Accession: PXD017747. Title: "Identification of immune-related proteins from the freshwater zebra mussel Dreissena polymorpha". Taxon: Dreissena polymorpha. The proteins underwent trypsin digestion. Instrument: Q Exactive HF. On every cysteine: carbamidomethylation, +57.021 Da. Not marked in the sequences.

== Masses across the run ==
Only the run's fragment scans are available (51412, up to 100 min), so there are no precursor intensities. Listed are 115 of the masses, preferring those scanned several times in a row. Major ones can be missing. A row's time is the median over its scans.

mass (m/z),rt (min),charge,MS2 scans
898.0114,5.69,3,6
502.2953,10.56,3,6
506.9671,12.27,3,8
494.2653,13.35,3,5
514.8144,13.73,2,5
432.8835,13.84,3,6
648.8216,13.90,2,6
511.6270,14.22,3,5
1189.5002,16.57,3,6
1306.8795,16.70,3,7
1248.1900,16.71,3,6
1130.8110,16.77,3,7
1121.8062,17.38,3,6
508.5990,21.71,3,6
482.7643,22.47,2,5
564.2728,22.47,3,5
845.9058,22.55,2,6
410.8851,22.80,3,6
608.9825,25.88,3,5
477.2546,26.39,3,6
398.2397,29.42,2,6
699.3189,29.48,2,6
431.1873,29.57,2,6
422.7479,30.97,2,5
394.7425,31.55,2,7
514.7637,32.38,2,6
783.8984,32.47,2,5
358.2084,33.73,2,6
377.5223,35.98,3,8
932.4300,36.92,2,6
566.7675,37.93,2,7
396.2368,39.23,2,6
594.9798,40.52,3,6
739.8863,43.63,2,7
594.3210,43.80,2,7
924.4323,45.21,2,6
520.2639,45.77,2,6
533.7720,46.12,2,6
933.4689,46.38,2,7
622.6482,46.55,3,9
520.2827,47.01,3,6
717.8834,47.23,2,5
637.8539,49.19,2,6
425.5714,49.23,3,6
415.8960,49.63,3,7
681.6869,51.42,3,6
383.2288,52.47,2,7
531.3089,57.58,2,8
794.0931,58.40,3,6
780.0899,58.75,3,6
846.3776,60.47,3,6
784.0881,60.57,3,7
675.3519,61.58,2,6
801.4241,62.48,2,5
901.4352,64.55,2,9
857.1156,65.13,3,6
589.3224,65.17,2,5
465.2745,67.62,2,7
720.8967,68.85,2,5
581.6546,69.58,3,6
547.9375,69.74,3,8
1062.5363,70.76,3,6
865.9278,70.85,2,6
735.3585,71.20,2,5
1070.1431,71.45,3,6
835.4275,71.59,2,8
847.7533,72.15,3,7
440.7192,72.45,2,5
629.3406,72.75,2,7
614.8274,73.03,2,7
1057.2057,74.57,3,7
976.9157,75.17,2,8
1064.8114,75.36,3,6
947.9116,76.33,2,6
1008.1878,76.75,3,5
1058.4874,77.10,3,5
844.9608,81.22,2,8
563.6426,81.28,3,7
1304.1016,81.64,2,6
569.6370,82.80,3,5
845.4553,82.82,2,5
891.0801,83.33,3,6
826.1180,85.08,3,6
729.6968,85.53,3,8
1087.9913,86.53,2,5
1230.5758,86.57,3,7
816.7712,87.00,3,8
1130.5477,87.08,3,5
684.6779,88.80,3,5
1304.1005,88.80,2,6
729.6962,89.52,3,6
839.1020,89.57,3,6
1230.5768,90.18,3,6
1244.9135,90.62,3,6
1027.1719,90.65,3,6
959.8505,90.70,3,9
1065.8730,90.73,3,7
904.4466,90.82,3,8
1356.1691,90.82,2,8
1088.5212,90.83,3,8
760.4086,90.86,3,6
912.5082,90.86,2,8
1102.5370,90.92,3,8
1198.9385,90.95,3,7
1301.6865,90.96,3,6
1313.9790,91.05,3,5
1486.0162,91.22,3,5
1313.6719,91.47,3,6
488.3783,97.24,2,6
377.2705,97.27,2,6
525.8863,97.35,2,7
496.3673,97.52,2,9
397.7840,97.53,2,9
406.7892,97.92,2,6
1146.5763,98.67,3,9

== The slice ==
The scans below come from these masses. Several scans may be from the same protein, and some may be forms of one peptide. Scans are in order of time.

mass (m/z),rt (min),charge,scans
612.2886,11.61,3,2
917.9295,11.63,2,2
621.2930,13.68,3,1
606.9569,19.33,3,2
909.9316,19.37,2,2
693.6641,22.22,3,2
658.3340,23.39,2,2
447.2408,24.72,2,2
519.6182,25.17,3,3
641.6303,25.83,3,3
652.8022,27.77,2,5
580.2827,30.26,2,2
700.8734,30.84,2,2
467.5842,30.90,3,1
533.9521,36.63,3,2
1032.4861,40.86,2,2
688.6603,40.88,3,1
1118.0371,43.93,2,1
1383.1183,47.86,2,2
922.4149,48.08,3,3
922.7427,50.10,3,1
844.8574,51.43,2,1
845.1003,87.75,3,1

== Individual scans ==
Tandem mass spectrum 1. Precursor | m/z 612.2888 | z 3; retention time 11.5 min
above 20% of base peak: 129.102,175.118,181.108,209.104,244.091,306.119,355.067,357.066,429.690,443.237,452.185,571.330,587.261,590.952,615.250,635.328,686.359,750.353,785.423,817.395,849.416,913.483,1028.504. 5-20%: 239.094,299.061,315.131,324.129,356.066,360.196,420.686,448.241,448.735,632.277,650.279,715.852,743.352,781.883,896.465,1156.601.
Top hit: HADQYKDQVDKM(ox)NAR
Confidence in the match: secure, 99%
Other possibilities: n/a
Source protein: Myosin motor domain-containing protein (DPMN_026642, A0A9D4RDQ0)
Peak assignments: [(175.118, "y(1)"), (181.108, "a(2)"), (209.104, "b(2)"), (306.119, "b(3)-18"), (315.131, "int. ADQ"), (324.129, "b(3)"), (360.196, "y(3)"), (420.686, "b(7)-18^2"), (429.690, "b(7)^2"), (443.237, "y(4)-64"), (452.185, "b(4)"), (571.330, "y(5)-64"), (590.952, "prec-64^3"), (615.250, "b(5)"), (635.328, "y(5)"), (686.359, "y(6)-64"), (743.352, "b(6)"), (750.353, "y(6)"), (785.423, "y(7)-64"), (849.416, "y(7)"), (913.483, "y(8)-64"), (1028.504, "y(9)-64"), (1156.601, "y(10)-64")]

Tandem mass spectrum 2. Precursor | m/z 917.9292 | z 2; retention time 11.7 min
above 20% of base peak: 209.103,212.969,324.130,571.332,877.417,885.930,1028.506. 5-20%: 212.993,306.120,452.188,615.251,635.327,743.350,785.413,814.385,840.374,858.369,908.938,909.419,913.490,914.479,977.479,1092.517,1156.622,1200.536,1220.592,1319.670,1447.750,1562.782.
The same neutral mass as scan 1, at another charge and at about the same time. Shared peaks include that scan's b(2), b(3), b(4), b(5), b(6) and y(5).
Top hit: HADQYKDQVDKM(ox)NAR
Confidence in the match: secure, 99%
Other possibilities: n/a
Source protein: Myosin motor domain-containing protein (DPMN_026642, A0A9D4RDQ0)
Peak assignments: [(209.103, "b(2)"), (306.120, "b(3)-18"), (324.130, "b(3)"), (452.188, "b(4)"), (571.332, "y(5)-64"), (615.251, "b(5)"), (635.327, "y(5)"), (743.350, "b(6)"), (858.369, "b(7)"), (885.930, "prec-64^2"), (909.419, "prec-17^2"), (977.479, "y(8)"), (1028.506, "y(9)-64"), (1092.517, "y(9)"), (1200.536, "b(10)"), (1220.592, "y(10)"), (1319.670, "y(11)-64")]

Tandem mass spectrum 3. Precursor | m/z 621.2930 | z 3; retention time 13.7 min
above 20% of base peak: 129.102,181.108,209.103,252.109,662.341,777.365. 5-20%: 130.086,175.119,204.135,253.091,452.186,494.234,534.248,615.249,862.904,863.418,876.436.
Relative to scan 1, the neutral mass is about 27.01 Da heavier. Recurring here: scan 1's b(2), b(4), b(5) and y(1). Moved by the same mass: that scan's y(5) to 662.341, y(6) to 777.365, y(7) to 876.436.
Top hit: HADQYKDQVDK(carb)MNAR
Confidence in the match: favoured, 70%
Other possibilities: n/a
Source protein: Myosin motor domain-containing protein (DPMN_026642, A0A9D4RDQ0), if the peptide is right
Peak assignments: [(175.119, "y(1)"), (181.108, "a(2)"), (209.103, "b(2)"), (452.186, "b(4)"), (494.234, "y(8)-17^2"), (534.248, "b(9)-18^2"), (615.249, "b(5)"), (662.341, "y(5)"), (777.365, "y(6)"), (862.904, "y(14)^2"), (876.436, "y(7)")]

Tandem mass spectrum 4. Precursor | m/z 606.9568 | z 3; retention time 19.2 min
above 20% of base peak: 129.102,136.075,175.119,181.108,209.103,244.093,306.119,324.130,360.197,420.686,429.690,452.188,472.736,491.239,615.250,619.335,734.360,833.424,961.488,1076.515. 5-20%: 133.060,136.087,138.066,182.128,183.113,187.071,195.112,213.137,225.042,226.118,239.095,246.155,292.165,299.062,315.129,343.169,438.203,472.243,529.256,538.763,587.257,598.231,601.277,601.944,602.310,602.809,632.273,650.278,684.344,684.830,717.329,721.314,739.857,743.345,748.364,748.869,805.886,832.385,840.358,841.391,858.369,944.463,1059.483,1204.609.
Compared with scan 2, this peptide measures about 16.00 Da lighter. Shared peaks include scan 2's b(2), b(3), b(4), b(5), b(6) and b(7). Shifted by that mass: that scan's y(5) to 619.335, y(8) to 961.488, y(9) to 1076.515, y(10) to 1204.609.
Top hit: HADQYKDQVDKMNAR
Confidence in the match: secure, 99%
Other possibilities: n/a
Source protein: Myosin motor domain-containing protein (DPMN_026642, A0A9D4RDQ0)
Peak assignments: [(136.075, "immonium Y"), (175.119, "y(1)"), (181.108, "a(2)"), (187.071, "int. AD"), (209.103, "b(2)"), (244.093, "int. DQ"), (246.155, "y(2)"), (292.165, "int. YK"), (306.119, "b(3)-18"), (315.129, "int. ADQ"), (324.130, "b(3)"), (343.169, "y(3)-17"), (360.197, "y(3)"), (420.686, "b(7)-18^2"), (429.690, "b(7)^2"), (452.188, "b(4)"), (472.243, "y(8)-18^2"), (472.736, "y(8)-17^2"), (491.239, "y(4)"), (538.763, "y(9)^2"), (587.257, "a(5)"), (598.231, "b(5)-17"), (601.277, "prec-17^3"), (602.310, "y(5)-17"), (602.809, "y(10)^2"), (615.250, "b(5)"), (619.335, "y(5)"), (684.344, "y(11)^2"), (717.329, "y(6)-17"), (734.360, "y(6)"), (739.857, "y(12)-17^2"), (743.345, "b(6)"), (748.364, "y(12)^2"), (748.869, "y(12)^2+i"), (805.886, "y(13)^2"), (832.385, "y(14)-18^2"), (833.424, "y(7)"), (840.358, "b(7)-18"), (841.391, "y(14)^2"), (858.369, "b(7)"), (944.463, "y(8)-17"), (961.488, "y(8)"), (1059.483, "y(9)-17"), (1076.515, "y(9)"), (1204.609, "y(10)")]

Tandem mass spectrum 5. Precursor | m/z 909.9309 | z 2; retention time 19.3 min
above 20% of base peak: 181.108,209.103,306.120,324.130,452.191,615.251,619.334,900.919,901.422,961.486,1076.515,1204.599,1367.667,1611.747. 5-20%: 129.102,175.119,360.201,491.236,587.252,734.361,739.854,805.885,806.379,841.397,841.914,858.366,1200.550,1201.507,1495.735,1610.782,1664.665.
Same neutral mass as scan 4, at another charge and at about the same time. Recurring here: that scan's y(4), y(5), y(6), y(8), y(9), y(10), y(13)^2 and y(14)^2.
Top hit: HADQYKDQVDKMNAR
Confidence in the match: secure, 99%
Other possibilities: n/a
Source protein: Myosin motor domain-containing protein (DPMN_026642, A0A9D4RDQ0)
Peak assignments: [(175.119, "y(1)"), (181.108, "a(2)"), (209.103, "b(2)"), (306.120, "b(3)-18"), (324.130, "b(3)"), (360.201, "y(3)"), (452.191, "b(4)"), (491.236, "y(4)"), (615.251, "b(5)"), (619.334, "y(5)"), (734.361, "y(6)"), (739.854, "y(12)-17^2"), (805.885, "y(13)^2"), (841.397, "y(14)^2"), (858.366, "b(7)"), (900.919, "prec-18^2"), (901.422, "prec-17^2"), (961.486, "y(8)"), (1076.515, "y(9)"), (1204.599, "y(10)"), (1367.667, "y(11)"), (1495.735, "y(12)"), (1610.782, "y(13)")]

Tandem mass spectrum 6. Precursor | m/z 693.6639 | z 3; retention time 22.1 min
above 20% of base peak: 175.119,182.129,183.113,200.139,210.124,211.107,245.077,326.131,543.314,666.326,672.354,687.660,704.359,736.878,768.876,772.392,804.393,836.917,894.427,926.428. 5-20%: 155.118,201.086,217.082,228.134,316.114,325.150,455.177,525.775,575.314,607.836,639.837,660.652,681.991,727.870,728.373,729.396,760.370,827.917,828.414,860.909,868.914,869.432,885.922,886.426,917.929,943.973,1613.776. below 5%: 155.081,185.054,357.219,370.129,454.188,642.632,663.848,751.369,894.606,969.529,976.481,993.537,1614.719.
Top hit: QVDEAEEEVTRM(ox)NTQKR
Confidence in the match: secure, 99%
Other possibilities: n/a
Source protein: Myosin motor domain-containing protein (DPMN_026642, A0A9D4RDQ0)
Peak assignments: [(175.119, "y(1)"), (200.139, "a(2)"), (210.124, "b(2)-18"), (211.107, "b(2)-17"), (228.134, "b(2)"), (316.114, "int. DEA"), (325.150, "b(3)-18"), (326.131, "b(3)-17"), (455.177, "b(4)-17"), (525.775, "y(8)^2"), (543.314, "y(9)-64^2"), (575.314, "y(9)^2"), (607.836, "y(10)-64^2"), (639.837, "y(10)^2"), (672.354, "y(11)-64^2"), (687.660, "prec-18^3"), (704.359, "y(11)^2"), (729.396, "y(6)-64"), (736.878, "y(12)-64^2"), (768.876, "y(12)^2"), (772.392, "y(13)-64^2"), (804.393, "y(13)^2"), (836.917, "y(14)-64^2"), (868.914, "y(14)^2"), (894.427, "y(15)-64^2"), (926.428, "y(15)^2")]

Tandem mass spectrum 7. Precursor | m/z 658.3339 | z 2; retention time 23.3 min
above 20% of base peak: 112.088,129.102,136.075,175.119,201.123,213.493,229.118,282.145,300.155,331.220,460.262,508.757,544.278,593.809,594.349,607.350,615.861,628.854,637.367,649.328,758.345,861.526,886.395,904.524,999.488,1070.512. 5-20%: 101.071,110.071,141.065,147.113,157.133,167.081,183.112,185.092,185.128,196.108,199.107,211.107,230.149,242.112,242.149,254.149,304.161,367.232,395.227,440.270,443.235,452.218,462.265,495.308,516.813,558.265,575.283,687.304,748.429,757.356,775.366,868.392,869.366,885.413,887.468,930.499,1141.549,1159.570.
Top hit: EVALQAEDERR
Confidence in the match: secure, 99%
Other possibilities: n/a
Source protein: Myosin motor domain-containing protein (DPMN_026642, A0A9D4RDQ0)
Peak assignments: [(101.071, "immonium Q"), (112.088, "immonium R-17"), (157.133, "int. AL-28"), (175.119, "y(1)"), (185.128, "int. AL"), (201.123, "a(2)"), (211.107, "b(2)-18"), (229.118, "b(2)"), (242.149, "int. LQ"), (282.145, "b(3)-18"), (300.155, "b(3)"), (331.220, "y(2)"), (395.227, "b(4)-18"), (443.235, "y(3)-17"), (452.218, "y(7)^2"), (460.262, "y(3)"), (508.757, "y(8)^2"), (544.278, "y(9)^2"), (558.265, "y(4)-17"), (575.283, "y(4)"), (593.809, "y(10)^2"), (649.328, "prec-18^2"), (687.304, "y(5)-17"), (757.356, "y(6)-18"), (758.345, "y(6)-17"), (775.366, "y(6)"), (885.413, "y(7)-18"), (886.395, "y(7)-17"), (999.488, "y(8)-17"), (1070.512, "y(9)-17"), (1141.549, "b(10)")]

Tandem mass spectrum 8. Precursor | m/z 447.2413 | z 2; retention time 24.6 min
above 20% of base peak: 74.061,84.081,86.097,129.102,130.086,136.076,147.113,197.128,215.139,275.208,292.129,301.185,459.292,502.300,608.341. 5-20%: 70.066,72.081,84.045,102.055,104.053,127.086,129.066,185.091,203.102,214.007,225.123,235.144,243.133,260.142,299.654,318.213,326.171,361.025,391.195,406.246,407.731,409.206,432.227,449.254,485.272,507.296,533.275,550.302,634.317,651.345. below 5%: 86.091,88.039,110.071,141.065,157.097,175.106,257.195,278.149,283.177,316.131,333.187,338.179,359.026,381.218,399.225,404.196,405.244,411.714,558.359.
Top hit: ELTTMK(carb)K
Confidence in the match: probable, 85%
Other possibilities: n/a
Source protein: Myosin motor domain-containing protein (DPMN_026642, A0A9D4RDQ0)
Peak assignments: [(74.061, "immonium T"), (84.045, "immonium E-18"), (84.081, "immonium K-17"), (86.097, "immonium L/I"), (102.055, "a(1)"), (104.053, "immonium M"), (129.102, "y(1)-18"), (130.086, "y(1)-17"), (147.113, "y(1)"), (215.139, "a(2)"), (225.123, "b(2)-18"), (243.133, "b(2)"), (301.185, "y(2)-17"), (318.213, "y(2)"), (326.171, "b(3)-18"), (404.196, "int. TMK(carb)"), (432.227, "y(3)-17"), (449.254, "y(3)"), (533.275, "y(4)-17"), (550.302, "y(4)"), (634.317, "y(5)-17"), (651.345, "y(5)")]

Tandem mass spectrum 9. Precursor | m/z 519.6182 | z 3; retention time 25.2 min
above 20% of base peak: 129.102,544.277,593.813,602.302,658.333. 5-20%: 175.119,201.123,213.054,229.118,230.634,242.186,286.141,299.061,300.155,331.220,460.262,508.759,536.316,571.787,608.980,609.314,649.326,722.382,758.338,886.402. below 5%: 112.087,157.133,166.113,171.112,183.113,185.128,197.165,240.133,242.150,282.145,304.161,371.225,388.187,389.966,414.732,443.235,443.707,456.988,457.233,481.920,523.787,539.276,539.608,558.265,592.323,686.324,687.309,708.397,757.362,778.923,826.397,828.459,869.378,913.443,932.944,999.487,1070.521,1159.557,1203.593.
Relative to scan 7, this peptide measures about 241.18 Da heavier. The peaks in common include that scan's y(1), y(2), y(3), y(8)^2, y(9)^2 and y(10)^2.
Top hit: LKEVALQAEDERR
Confidence in the match: secure, 99%
Other possibilities: n/a
Source protein: Myosin motor domain-containing protein (DPMN_026642, A0A9D4RDQ0)
Peak assignments: [(112.087, "immonium R-17"), (157.133, "int. AL-28"), (166.113, "y(2)^2"), (171.112, "int. VA"), (175.119, "y(1)"), (185.128, "int. AL"), (201.123, "int. EV-28"), (229.118, "int. EV"), (230.634, "y(3)^2"), (242.150, "int. LQ"), (242.186, "b(2)"), (282.145, "int. EVA-18"), (300.155, "int. EVA"), (331.220, "y(2)"), (371.225, "b(3)"), (388.187, "y(6)^2"), (443.235, "y(3)-17"), (443.707, "y(7)-17^2"), (460.262, "y(3)"), (481.920, "y(12)^3"), (508.759, "y(8)^2"), (544.277, "y(9)^2"), (558.265, "y(4)-17"), (593.813, "y(10)^2"), (649.326, "y(11)-18^2"), (658.333, "y(11)^2"), (686.324, "y(5)-18"), (687.309, "y(5)-17"), (722.382, "y(12)^2"), (757.362, "y(6)-18"), (758.338, "y(6)-17"), (778.923, "prec^2"), (886.402, "y(7)-17"), (999.487, "y(8)-17"), (1070.521, "y(9)-17")]

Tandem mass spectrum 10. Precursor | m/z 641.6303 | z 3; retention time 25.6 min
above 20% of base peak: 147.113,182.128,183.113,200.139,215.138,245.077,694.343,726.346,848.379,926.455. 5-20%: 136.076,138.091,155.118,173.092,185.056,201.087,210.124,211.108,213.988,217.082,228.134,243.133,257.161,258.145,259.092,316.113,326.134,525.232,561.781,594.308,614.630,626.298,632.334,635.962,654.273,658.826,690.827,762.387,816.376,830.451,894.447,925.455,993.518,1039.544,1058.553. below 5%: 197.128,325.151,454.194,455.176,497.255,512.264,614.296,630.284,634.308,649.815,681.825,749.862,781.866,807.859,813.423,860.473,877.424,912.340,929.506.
Relative to scan 6, the neutral mass is about 156.10 Da lighter. Recurring here: scan 6's b(2). Shifted by that mass, divided by the ion's charge: scan 6's y(9)^2 to 497.255 (y(8)^2 here), y(10)^2 to 561.781 (y(9)^2 here), y(11)^2 to 626.298 (y(10)^2 here), y(12)^2 to 690.827 (y(11)^2 here), y(13)^2 to 726.346 (y(12)^2 here).
Top hit: QVDEAEEEVTRM(ox)NTQK
Confidence in the match: secure, 99%
Other possibilities: n/a
Source protein: Myosin motor domain-containing protein (DPMN_026642, A0A9D4RDQ0)
Peak assignments: [(138.091, "y(2)^2"), (147.113, "y(1)"), (200.139, "a(2)"), (210.124, "b(2)-18"), (211.108, "b(2)-17"), (228.134, "b(2)"), (257.161, "y(2)-18"), (258.145, "y(2)-17"), (316.113, "int. DEA"), (325.151, "b(3)-18"), (326.134, "b(3)-17"), (454.194, "b(4)-18"), (455.176, "b(4)-17"), (497.255, "y(8)^2"), (525.232, "b(5)-18"), (561.781, "y(9)^2"), (594.308, "y(10)-64^2"), (626.298, "y(10)^2"), (635.962, "prec-17^3"), (654.273, "b(6)-18"), (658.826, "y(11)-64^2"), (681.825, "y(11)-18^2"), (690.827, "y(11)^2"), (694.343, "y(12)-64^2"), (726.346, "y(12)^2"), (781.866, "y(13)-18^2"), (816.376, "y(14)-64^2"), (830.451, "y(7)-64"), (848.379, "y(14)^2"), (877.424, "y(7)-17"), (894.447, "y(7)"), (993.518, "y(8)"), (1058.553, "y(9)-64")]

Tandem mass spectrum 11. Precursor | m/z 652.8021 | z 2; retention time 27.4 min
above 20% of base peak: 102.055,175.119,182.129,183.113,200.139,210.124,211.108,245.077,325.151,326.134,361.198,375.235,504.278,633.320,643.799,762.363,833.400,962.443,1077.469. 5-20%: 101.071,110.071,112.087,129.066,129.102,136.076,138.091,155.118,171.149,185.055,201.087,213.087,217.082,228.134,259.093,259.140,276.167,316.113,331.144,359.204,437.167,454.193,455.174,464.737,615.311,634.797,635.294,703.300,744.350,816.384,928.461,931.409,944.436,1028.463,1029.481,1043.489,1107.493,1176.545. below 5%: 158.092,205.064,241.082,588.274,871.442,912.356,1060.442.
Compared with scan 10, the neutral mass is about 618.28 Da lighter. The peaks in common include that scan's b(2). Shifted by that mass: scan 10's y(7) to 276.167 (y(2) here), y(8) to 375.235 (y(3) here).
Top hit: QVDEAEEEVTR
Confidence in the match: secure, 99%
Other possibilities: n/a
Source protein: Myosin motor domain-containing protein (DPMN_026642, A0A9D4RDQ0)
Peak assignments: [(101.071, "a(1)"), (102.055, "immonium E"), (112.087, "immonium R-17"), (158.092, "y(1)-17"), (175.119, "y(1)"), (200.139, "a(2)"), (201.087, "int. EA"), (210.124, "b(2)-18"), (211.108, "b(2)-17"), (217.082, "int. DE-28"), (228.134, "b(2)"), (241.082, "int. EE-18"), (245.077, "int. DE"), (259.093, "int. EE"), (259.140, "y(2)-17"), (276.167, "y(2)"), (316.113, "int. DEA"), (325.151, "b(3)-18"), (326.134, "b(3)-17"), (375.235, "y(3)"), (454.193, "b(4)-18"), (455.174, "b(4)-17"), (504.278, "y(4)"), (615.311, "y(5)-18"), (633.320, "y(5)"), (643.799, "prec-18^2"), (744.350, "y(6)-18"), (762.363, "y(6)"), (833.400, "y(7)"), (912.356, "b(8)-18"), (944.436, "y(8)-18"), (962.443, "y(8)"), (1060.442, "y(9)-17"), (1077.469, "y(9)"), (1176.545, "y(10)")]

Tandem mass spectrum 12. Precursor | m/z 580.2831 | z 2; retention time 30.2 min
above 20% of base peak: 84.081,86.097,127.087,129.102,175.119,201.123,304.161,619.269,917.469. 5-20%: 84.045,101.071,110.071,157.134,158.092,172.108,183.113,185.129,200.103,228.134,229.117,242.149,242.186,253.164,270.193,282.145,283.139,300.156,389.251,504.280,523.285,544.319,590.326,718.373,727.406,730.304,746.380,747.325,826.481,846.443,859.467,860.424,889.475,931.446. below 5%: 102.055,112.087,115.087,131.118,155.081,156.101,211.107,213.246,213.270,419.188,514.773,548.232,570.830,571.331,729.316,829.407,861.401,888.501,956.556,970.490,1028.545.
Compared with scan 7, this peptide measures about 156.10 Da lighter. Shared peaks include scan 7's b(2), b(3) and y(1). Shifted by that mass: scan 7's y(3) to 304.161 (y(2) here), y(4) to 419.188 (y(3) here), y(6) to 619.269 (y(5) here).
Top hit: EVALQAEDER
Confidence in the match: secure, 99%
Other possibilities: n/a
Source protein: Myosin motor domain-containing protein (DPMN_026642, A0A9D4RDQ0)
Peak assignments: [(84.045, "immonium E-18"), (86.097, "immonium L/I"), (101.071, "immonium Q"), (102.055, "a(1)"), (112.087, "immonium R-17"), (158.092, "y(1)-17"), (175.119, "y(1)"), (201.123, "a(2)"), (211.107, "b(2)-18"), (229.117, "b(2)"), (282.145, "b(3)-18"), (300.156, "b(3)"), (304.161, "y(2)"), (419.188, "y(3)"), (523.285, "b(5)-18"), (548.232, "y(4)"), (619.269, "y(5)"), (729.316, "y(6)-18"), (730.304, "y(6)-17"), (747.325, "y(6)"), (931.446, "y(8)")]

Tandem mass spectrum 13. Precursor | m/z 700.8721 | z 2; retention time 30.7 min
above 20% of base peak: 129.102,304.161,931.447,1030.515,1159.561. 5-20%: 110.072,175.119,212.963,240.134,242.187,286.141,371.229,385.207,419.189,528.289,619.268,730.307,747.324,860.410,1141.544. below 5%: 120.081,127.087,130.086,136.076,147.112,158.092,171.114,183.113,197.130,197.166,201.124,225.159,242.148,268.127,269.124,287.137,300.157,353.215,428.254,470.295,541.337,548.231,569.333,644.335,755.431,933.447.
Relative to scan 9, the neutral mass is about 156.10 Da lighter. Shared peaks include that scan's b(2), b(3) and y(1). Shifted by that mass, divided by the ion's charge: that scan's y(3) to 304.161 (y(2) here), y(12)^2 to 644.335 (y(11)^2 here).
Top hit: LKEVALQAEDER
Confidence in the match: secure, 99%
Other possibilities: n/a
Source protein: Myosin motor domain-containing protein (DPMN_026642, A0A9D4RDQ0)
Peak assignments: [(158.092, "y(1)-17"), (171.114, "int. VA"), (175.119, "y(1)"), (225.159, "b(2)-17"), (242.148, "int. LQ"), (242.187, "b(2)"), (287.137, "y(2)-17"), (300.157, "int. EVA"), (304.161, "y(2)"), (353.215, "b(3)-18"), (371.229, "b(3)"), (419.189, "y(3)"), (470.295, "b(4)"), (541.337, "b(5)"), (548.231, "y(4)"), (619.268, "y(5)"), (644.335, "y(11)^2"), (730.307, "y(6)-17"), (747.324, "y(6)"), (860.410, "y(7)"), (931.447, "y(8)"), (1030.515, "y(9)"), (1141.544, "y(10)-18"), (1159.561, "y(10)")]

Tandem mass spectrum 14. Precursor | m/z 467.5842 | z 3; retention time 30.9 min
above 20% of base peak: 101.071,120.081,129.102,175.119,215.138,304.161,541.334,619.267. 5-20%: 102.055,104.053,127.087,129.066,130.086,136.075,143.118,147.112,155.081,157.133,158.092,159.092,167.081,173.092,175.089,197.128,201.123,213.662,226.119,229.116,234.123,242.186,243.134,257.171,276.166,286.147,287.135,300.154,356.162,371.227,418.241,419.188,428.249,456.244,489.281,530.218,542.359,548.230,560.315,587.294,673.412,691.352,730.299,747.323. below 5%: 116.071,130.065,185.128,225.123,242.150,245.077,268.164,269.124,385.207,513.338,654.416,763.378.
Same neutral mass as scan 13, in a different charge state and at about the same time. Recurring here: that scan's b(3), b(5), y(1), y(2), y(3), y(4), y(5) and y(6).
Top hit: LKEVALQAEDER
Confidence in the match: secure, 98%
Other possibilities: n/a
Source protein: Myosin motor domain-containing protein (DPMN_026642, A0A9D4RDQ0)
Peak assignments: [(101.071, "immonium Q"), (102.055, "immonium E"), (158.092, "y(1)-17"), (175.119, "y(1)"), (242.186, "b(2)"), (287.135, "y(2)-17"), (300.154, "int. EVA"), (304.161, "y(2)"), (371.227, "b(3)"), (419.188, "y(3)"), (428.249, "int. KEVA"), (513.338, "a(5)"), (530.218, "y(4)-18"), (541.334, "b(5)"), (548.230, "y(4)"), (619.267, "y(5)"), (654.416, "b(6)"), (730.299, "y(6)-17"), (747.323, "y(6)")]

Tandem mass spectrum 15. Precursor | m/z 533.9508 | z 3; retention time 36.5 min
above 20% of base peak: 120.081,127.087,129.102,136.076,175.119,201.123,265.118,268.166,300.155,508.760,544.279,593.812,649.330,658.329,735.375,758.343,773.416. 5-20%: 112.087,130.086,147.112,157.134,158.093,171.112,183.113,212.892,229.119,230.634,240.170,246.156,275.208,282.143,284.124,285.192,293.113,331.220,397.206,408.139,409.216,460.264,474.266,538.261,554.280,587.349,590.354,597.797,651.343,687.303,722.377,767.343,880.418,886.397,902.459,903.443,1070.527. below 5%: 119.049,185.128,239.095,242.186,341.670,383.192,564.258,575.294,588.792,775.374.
Compared with scan 9, the neutral mass is about 43.00 Da heavier. Recurring here: scan 9's y(1), y(2), y(3), y(3)^2, y(8)^2, y(9)^2, y(10)^2 and y(11)^2. Moved by the same mass: that scan's b(2) to 285.192.
Top hit: LK(carb)EVALQAEDERR
Confidence in the match: uncertain, 50%
Other possibilities: (carb)-LKEVALQAEDERR - outside chance, 35%
The fragments leave the site open.
Source protein: Myosin motor domain-containing protein (DPMN_026642, A0A9D4RDQ0)
Peak assignments (best match): [(112.087, "immonium R-17"), (157.134, "int. AL-28"), (158.093, "y(1)-17"), (171.112, "int. VA"), (175.119, "y(1)"), (185.128, "int. AL"), (201.123, "int. EV-28"), (229.119, "int. EV"), (230.634, "y(3)^2"), (268.166, "b(2)-17"), (282.143, "int. EVA-18"), (285.192, "b(2)"), (300.155, "int. EVA"), (331.220, "y(2)"), (397.206, "b(3)-17"), (460.264, "y(3)"), (508.760, "y(8)^2"), (544.279, "y(9)^2"), (575.294, "y(4)"), (593.812, "y(10)^2"), (649.330, "y(11)-18^2"), (658.329, "y(11)^2"), (687.303, "y(5)-17"), (735.375, "y(12)-17^2"), (758.343, "y(6)-17"), (775.374, "y(6)"), (886.397, "y(7)-17"), (1070.527, "y(9)-17")]

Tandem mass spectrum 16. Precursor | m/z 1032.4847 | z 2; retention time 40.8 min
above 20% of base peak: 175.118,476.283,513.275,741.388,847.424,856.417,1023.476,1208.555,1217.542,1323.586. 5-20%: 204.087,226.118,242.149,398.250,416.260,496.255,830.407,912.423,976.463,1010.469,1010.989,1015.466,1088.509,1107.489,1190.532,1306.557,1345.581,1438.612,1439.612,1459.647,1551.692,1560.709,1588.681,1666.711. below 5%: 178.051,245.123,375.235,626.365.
Top hit: IQRDLDDTMEQNETLSR
Confidence in the match: secure, 99%
Other possibilities: n/a
Source protein: Myosin motor domain-containing protein (DPMN_026642, A0A9D4RDQ0)
Peak assignments: [(175.118, "y(1)"), (242.149, "b(2)"), (245.123, "y(2)-17"), (375.235, "y(3)"), (398.250, "b(3)"), (476.283, "y(4)"), (496.255, "b(4)-17"), (513.275, "b(4)"), (626.365, "b(5)"), (741.388, "b(6)"), (830.407, "y(7)-17"), (847.424, "y(7)"), (856.417, "b(7)"), (976.463, "y(8)"), (1023.476, "prec-18^2"), (1088.509, "b(9)"), (1107.489, "y(9)"), (1190.532, "y(10)-18"), (1208.555, "y(10)"), (1217.542, "b(10)"), (1306.557, "y(11)-17"), (1323.586, "y(11)"), (1345.581, "b(11)"), (1438.612, "y(12)"), (1439.612, "y(12)+i"), (1459.647, "b(12)"), (1551.692, "y(13)"), (1588.681, "b(13)"), (1666.711, "y(14)")]

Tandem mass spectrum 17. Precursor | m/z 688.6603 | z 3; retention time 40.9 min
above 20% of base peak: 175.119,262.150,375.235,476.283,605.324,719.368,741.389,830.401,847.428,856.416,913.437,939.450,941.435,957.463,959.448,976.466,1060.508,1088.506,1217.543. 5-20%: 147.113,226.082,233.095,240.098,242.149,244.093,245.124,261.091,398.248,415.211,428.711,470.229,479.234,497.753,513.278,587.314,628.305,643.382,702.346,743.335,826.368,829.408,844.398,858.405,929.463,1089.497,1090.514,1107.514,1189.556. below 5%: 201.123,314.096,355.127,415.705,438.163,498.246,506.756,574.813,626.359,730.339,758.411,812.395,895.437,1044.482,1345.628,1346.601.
Same neutral mass as scan 16, in a different charge state and at about the same time. The peaks in common include scan 16's b(9), b(10), y(1), y(3), y(4), y(7), y(8) and y(9).
Top hit: IQRDLDDTMEQNETLSR
Confidence in the match: secure, 99%
Other possibilities: n/a
Source protein: Myosin motor domain-containing protein (DPMN_026642, A0A9D4RDQ0)
Peak assignments: [(175.119, "y(1)"), (201.123, "int. LS"), (226.082, "int. NE-18"), (233.095, "int. TM"), (242.149, "b(2)"), (244.093, "int. NE"), (245.124, "y(2)-17"), (261.091, "int. ME"), (262.150, "y(2)"), (375.235, "y(3)"), (398.248, "b(3)"), (415.211, "y(7)-18^2"), (415.705, "y(7)-17^2"), (428.711, "b(7)^2"), (470.229, "b(8)-18^2"), (476.283, "y(4)"), (479.234, "b(8)^2"), (513.278, "b(4)"), (587.314, "y(5)-18"), (605.324, "y(5)"), (626.359, "b(5)"), (702.346, "y(6)-17"), (719.368, "y(6)"), (730.339, "b(12)^2"), (741.389, "b(6)"), (829.408, "y(7)-18"), (830.401, "y(7)-17"), (847.428, "y(7)"), (856.416, "b(7)"), (929.463, "a(8)"), (939.450, "b(8)-18"), (957.463, "b(8)"), (959.448, "y(8)-17"), (976.466, "y(8)"), (1060.508, "a(9)"), (1088.506, "b(9)"), (1089.497, "y(9)-18"), (1107.514, "y(9)"), (1189.556, "a(10)"), (1217.543, "b(10)")]

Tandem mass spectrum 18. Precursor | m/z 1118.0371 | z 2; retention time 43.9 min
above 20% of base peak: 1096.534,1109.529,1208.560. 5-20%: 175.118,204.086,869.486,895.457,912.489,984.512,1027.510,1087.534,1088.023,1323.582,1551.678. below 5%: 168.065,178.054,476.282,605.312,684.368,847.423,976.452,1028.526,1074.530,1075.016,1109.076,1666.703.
Top hit: (carb)-KIQRDLDDTMEQNETLSR
Confidence in the match: outside chance, 25%
Other possibilities: K(carb)IQRDLDDTMEQNETLSR - outside chance, 15%
The fragments leave the site open.
Source protein: Myosin motor domain-containing protein (DPMN_026642, A0A9D4RDQ0), if the peptide is right
Peak assignments (best match): [(175.118, "y(1)"), (476.282, "y(4)"), (684.368, "b(5)"), (847.423, "y(7)"), (895.457, "b(7)-17"), (912.489, "b(7)"), (976.452, "y(8)"), (1027.510, "b(8)"), (1109.529, "prec-17^2"), (1208.560, "y(10)"), (1323.582, "y(11)"), (1551.678, "y(13)"), (1666.703, "y(14)")]

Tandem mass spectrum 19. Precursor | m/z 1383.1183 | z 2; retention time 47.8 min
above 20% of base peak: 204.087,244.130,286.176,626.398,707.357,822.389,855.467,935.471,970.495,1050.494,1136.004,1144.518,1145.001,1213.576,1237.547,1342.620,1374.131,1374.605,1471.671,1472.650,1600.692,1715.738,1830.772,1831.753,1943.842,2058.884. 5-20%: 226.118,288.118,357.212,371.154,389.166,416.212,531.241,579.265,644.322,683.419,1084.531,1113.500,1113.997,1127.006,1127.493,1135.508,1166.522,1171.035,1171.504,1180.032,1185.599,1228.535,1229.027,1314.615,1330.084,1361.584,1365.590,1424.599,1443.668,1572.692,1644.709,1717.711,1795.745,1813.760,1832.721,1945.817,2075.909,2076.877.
Top hit: SVVALRGGDDNEEEEDDLDKTADTTA
Confidence in the match: secure, 99%
Other possibilities: n/a
Source protein: Myosin motor domain-containing protein (DPMN_026642, A0A9D4RDQ0)
Peak assignments: [(244.130, "int. DK"), (286.176, "b(3)"), (288.118, "int. TAD"), (357.212, "b(4)"), (389.166, "y(4)-18"), (416.212, "int. DKTA"), (579.265, "y(6)"), (626.398, "b(6)"), (683.419, "b(7)"), (707.357, "y(7)"), (822.389, "y(8)"), (855.467, "b(9)"), (935.471, "y(9)"), (970.495, "b(10)"), (1050.494, "y(10)"), (1084.531, "b(11)"), (1135.508, "b(21)-18^2"), (1136.004, "b(21)-17^2"), (1144.518, "b(21)^2"), (1171.035, "b(22)-18^2"), (1171.504, "b(22)-17^2"), (1180.032, "b(22)^2"), (1213.576, "b(12)"), (1228.535, "b(23)-18^2"), (1229.027, "b(23)-17^2"), (1237.547, "b(23)^2"), (1330.084, "b(25)-17^2"), (1342.620, "b(13)"), (1374.131, "prec-18^2"), (1374.605, "prec-17^2"), (1443.668, "a(14)"), (1471.671, "b(14)"), (1600.692, "b(15)"), (1715.738, "b(16)"), (1795.745, "y(16)"), (1813.760, "b(17)-17"), (1830.772, "b(17)"), (1943.842, "b(18)"), (2058.884, "b(19)")]

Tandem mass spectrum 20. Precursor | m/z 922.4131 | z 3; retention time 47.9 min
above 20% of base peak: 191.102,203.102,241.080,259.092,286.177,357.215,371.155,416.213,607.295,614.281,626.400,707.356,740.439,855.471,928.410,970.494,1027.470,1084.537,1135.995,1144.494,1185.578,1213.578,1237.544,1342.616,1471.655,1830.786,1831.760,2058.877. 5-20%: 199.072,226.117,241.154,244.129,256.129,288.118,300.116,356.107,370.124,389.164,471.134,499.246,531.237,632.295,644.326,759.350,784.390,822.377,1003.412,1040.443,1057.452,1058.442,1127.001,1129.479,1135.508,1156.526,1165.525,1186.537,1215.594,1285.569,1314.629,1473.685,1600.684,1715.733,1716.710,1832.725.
The same neutral mass as scan 19, at another charge and at about the same time. Recurring here: scan 19's b(15), b(16), b(17), b(19), b(21)^2, b(23)^2, y(7) and y(8).
Top hit: SVVALRGGDDNEEEEDDLDKTADTTA
Confidence in the match: secure, 99%
Other possibilities: n/a
Source protein: Myosin motor domain-containing protein (DPMN_026642, A0A9D4RDQ0)
Peak assignments: [(191.102, "y(2)"), (203.102, "int. TT"), (241.080, "int. EE-18"), (244.129, "int. DK"), (259.092, "int. EE"), (286.177, "b(3)"), (288.118, "int. TAD"), (357.215, "b(4)"), (389.164, "y(4)-18"), (416.213, "int. DKTA"), (607.295, "b(12)^2"), (626.400, "b(6)"), (707.356, "y(7)"), (740.439, "b(8)"), (822.377, "y(8)"), (855.471, "b(9)"), (970.494, "b(10)"), (1084.537, "b(11)"), (1135.508, "b(21)-18^2"), (1135.995, "b(21)-17^2"), (1144.494, "b(21)^2"), (1165.525, "y(11)"), (1185.578, "a(12)"), (1213.578, "b(12)"), (1237.544, "b(23)^2"), (1314.629, "a(13)"), (1342.616, "b(13)"), (1471.655, "b(14)"), (1600.684, "b(15)"), (1715.733, "b(16)"), (1830.786, "b(17)"), (2058.877, "b(19)")]

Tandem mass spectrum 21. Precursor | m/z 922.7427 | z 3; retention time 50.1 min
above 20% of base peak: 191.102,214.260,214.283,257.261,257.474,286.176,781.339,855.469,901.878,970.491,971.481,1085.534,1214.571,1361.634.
Top hit: SVVALRGGDDN(deam)EEEEDDLDKTADTTA
Confidence in the match: uncertain, 40%
Other possibilities: n/a
Source protein: Myosin motor domain-containing protein (DPMN_026642, A0A9D4RDQ0), if the peptide is right
Peak assignments: [(191.102, "y(2)"), (286.176, "b(3)"), (855.469, "b(9)"), (970.491, "b(10)"), (1085.534, "b(11)"), (1214.571, "b(12)")]

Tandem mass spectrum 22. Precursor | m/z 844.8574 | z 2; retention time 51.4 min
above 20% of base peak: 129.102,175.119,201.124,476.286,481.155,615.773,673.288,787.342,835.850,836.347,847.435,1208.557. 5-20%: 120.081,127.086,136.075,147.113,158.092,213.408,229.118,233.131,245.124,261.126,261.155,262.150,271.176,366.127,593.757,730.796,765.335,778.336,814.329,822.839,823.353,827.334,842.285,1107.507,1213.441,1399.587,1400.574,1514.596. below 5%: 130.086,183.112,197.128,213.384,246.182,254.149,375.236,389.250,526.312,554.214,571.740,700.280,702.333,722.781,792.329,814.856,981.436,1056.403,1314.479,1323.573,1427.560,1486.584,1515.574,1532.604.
Relative to scan 16, this peptide measures about 375.25 Da lighter. The peaks in common include scan 16's y(1), y(3), y(4), y(7), y(9), y(10) and y(11). Shifted by that mass: that scan's b(6) to 366.127 (b(3) here), b(7) to 481.155 (b(4) here), b(10) to 842.285 (b(7) here), b(13) to 1213.441 (b(10) here).
Top hit: DLDDTMEQNETLSR with a sodium ion in place of a proton (+21.982 Da); the site is not settled
Confidence in the match: probable, 90%
Other possibilities: n/a
Source protein: Myosin motor domain-containing protein (DPMN_026642, A0A9D4RDQ0)
Peak assignments: [(158.092, "y(1)-17"), (175.119, "y(1)"), (201.124, "a(2)"), (229.118, "b(2)"), (245.124, "y(2)-17"), (262.150, "y(2)"), (366.127, "b(3)"), (375.236, "y(3)"), (476.286, "y(4)"), (481.155, "b(4)"), (702.333, "y(6)-17"), (730.796, "y(12)^2"), (778.336, "y(13)-18^2"), (787.342, "y(13)^2"), (835.850, "prec-18^2"), (836.347, "prec-17^2"), (842.285, "b(7)"), (847.435, "y(7)"), (1107.507, "y(9)"), (1208.557, "y(10)"), (1213.441, "b(10)"), (1314.479, "b(11)"), (1323.573, "y(11)"), (1427.560, "b(12)"), (1514.596, "b(13)")]

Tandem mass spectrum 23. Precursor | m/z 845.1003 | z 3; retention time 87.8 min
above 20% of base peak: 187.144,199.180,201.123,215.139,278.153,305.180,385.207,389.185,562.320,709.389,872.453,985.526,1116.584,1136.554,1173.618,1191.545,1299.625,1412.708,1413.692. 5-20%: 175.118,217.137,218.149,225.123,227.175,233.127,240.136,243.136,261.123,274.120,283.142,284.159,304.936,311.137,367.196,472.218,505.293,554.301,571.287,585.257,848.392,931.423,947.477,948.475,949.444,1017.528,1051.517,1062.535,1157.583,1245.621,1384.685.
Top hit: LLPYQTVSGDTLEMLYFGSLSAK
Confidence in the match: probable, 90%
Other possibilities: n/a
Source protein: Transmembrane protein 43 (DPMN_121041, A0A9D4JT86)
Peak assignments: [(199.180, "a(2)"), (201.123, "y(2)-17"), (218.149, "y(2)"), (227.175, "b(2)"), (305.180, "y(3)"), (389.185, "int. PYQ"), (505.293, "y(5)"), (562.320, "y(6)"), (709.389, "y(7)"), (872.453, "y(8)"), (985.526, "y(9)"), (1116.584, "y(10)"), (1157.583, "b(11)-18"), (1245.621, "y(11)")]

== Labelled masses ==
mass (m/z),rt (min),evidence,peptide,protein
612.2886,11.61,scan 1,HADQYKDQVDKM(ox)NAR,Myosin motor domain-containing protein (A0A9D4RDQ0)
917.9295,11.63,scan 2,HADQYKDQVDKM(ox)NAR,Myosin motor domain-containing protein (A0A9D4RDQ0)
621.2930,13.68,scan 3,HADQYKDQVDK(carb)MNAR (uncertain),"Myosin motor domain-containing protein (A0A9D4RDQ0), if the peptide is right"
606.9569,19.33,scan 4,HADQYKDQVDKMNAR,Myosin motor domain-containing protein (A0A9D4RDQ0)
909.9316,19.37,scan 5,HADQYKDQVDKMNAR,Myosin motor domain-containing protein (A0A9D4RDQ0)
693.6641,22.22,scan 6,QVDEAEEEVTRM(ox)NTQKR,Myosin motor domain-containing protein (A0A9D4RDQ0)
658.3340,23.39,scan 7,EVALQAEDERR,Myosin motor domain-containing protein (A0A9D4RDQ0)
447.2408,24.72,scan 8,ELTTMK(carb)K,Myosin motor domain-containing protein (A0A9D4RDQ0)
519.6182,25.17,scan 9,LKEVALQAEDERR,Myosin motor domain-containing protein (A0A9D4RDQ0)
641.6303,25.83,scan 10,QVDEAEEEVTRM(ox)NTQK,Myosin motor domain-containing protein (A0A9D4RDQ0)
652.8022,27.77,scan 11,QVDEAEEEVTR,Myosin motor domain-containing protein (A0A9D4RDQ0)
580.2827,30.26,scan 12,EVALQAEDER,Myosin motor domain-containing protein (A0A9D4RDQ0)
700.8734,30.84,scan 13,LKEVALQAEDER,Myosin motor domain-containing protein (A0A9D4RDQ0)
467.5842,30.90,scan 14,LKEVALQAEDER,Myosin motor domain-containing protein (A0A9D4RDQ0)
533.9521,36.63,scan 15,LK(carb)EVALQAEDERR (site uncertain),Myosin motor domain-containing protein (A0A9D4RDQ0)
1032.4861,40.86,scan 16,IQRDLDDTMEQNETLSR,Myosin motor domain-containing protein (A0A9D4RDQ0)
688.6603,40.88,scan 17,IQRDLDDTMEQNETLSR,Myosin motor domain-containing protein (A0A9D4RDQ0)
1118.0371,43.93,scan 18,(carb)-KIQRDLDDTMEQNETLSR (only a guess),"Myosin motor domain-containing protein (A0A9D4RDQ0), if the peptide is right"
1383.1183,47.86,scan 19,SVVALRGGDDNEEEEDDLDKTADTTA,Myosin motor domain-containing protein (A0A9D4RDQ0)
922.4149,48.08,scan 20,SVVALRGGDDNEEEEDDLDKTADTTA,Myosin motor domain-containing protein (A0A9D4RDQ0)
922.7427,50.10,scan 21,SVVALRGGDDN(deam)EEEEDDLDKTADTTA (only a guess),"Myosin motor domain-containing protein (A0A9D4RDQ0), if the peptide is right"
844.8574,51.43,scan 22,DLDDTMEQNETLSR + a sodium ion in place of a proton (+21.982 Da) (site open),Myosin motor domain-containing protein (A0A9D4RDQ0)
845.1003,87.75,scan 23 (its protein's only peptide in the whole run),LLPYQTVSGDTLEMLYFGSLSAK,Transmembrane protein 43 (A0A9D4JT86) (rests on one peptide)

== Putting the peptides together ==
- Scans 1, 2, 4, 5, 6, 7, 8, 9, 10, 11, 12, 13, 14, 15, 16, 17, 19, 20 and 22: 12 peptides of Myosin motor domain-containing protein (DPMN_026642, A0A9D4RDQ0). These scans cover residues 1744-1771, 1778-1794, 1796-1819 and 1831-1856 of its 1856 residues. Scans 3, 18 and 21 may belong here too.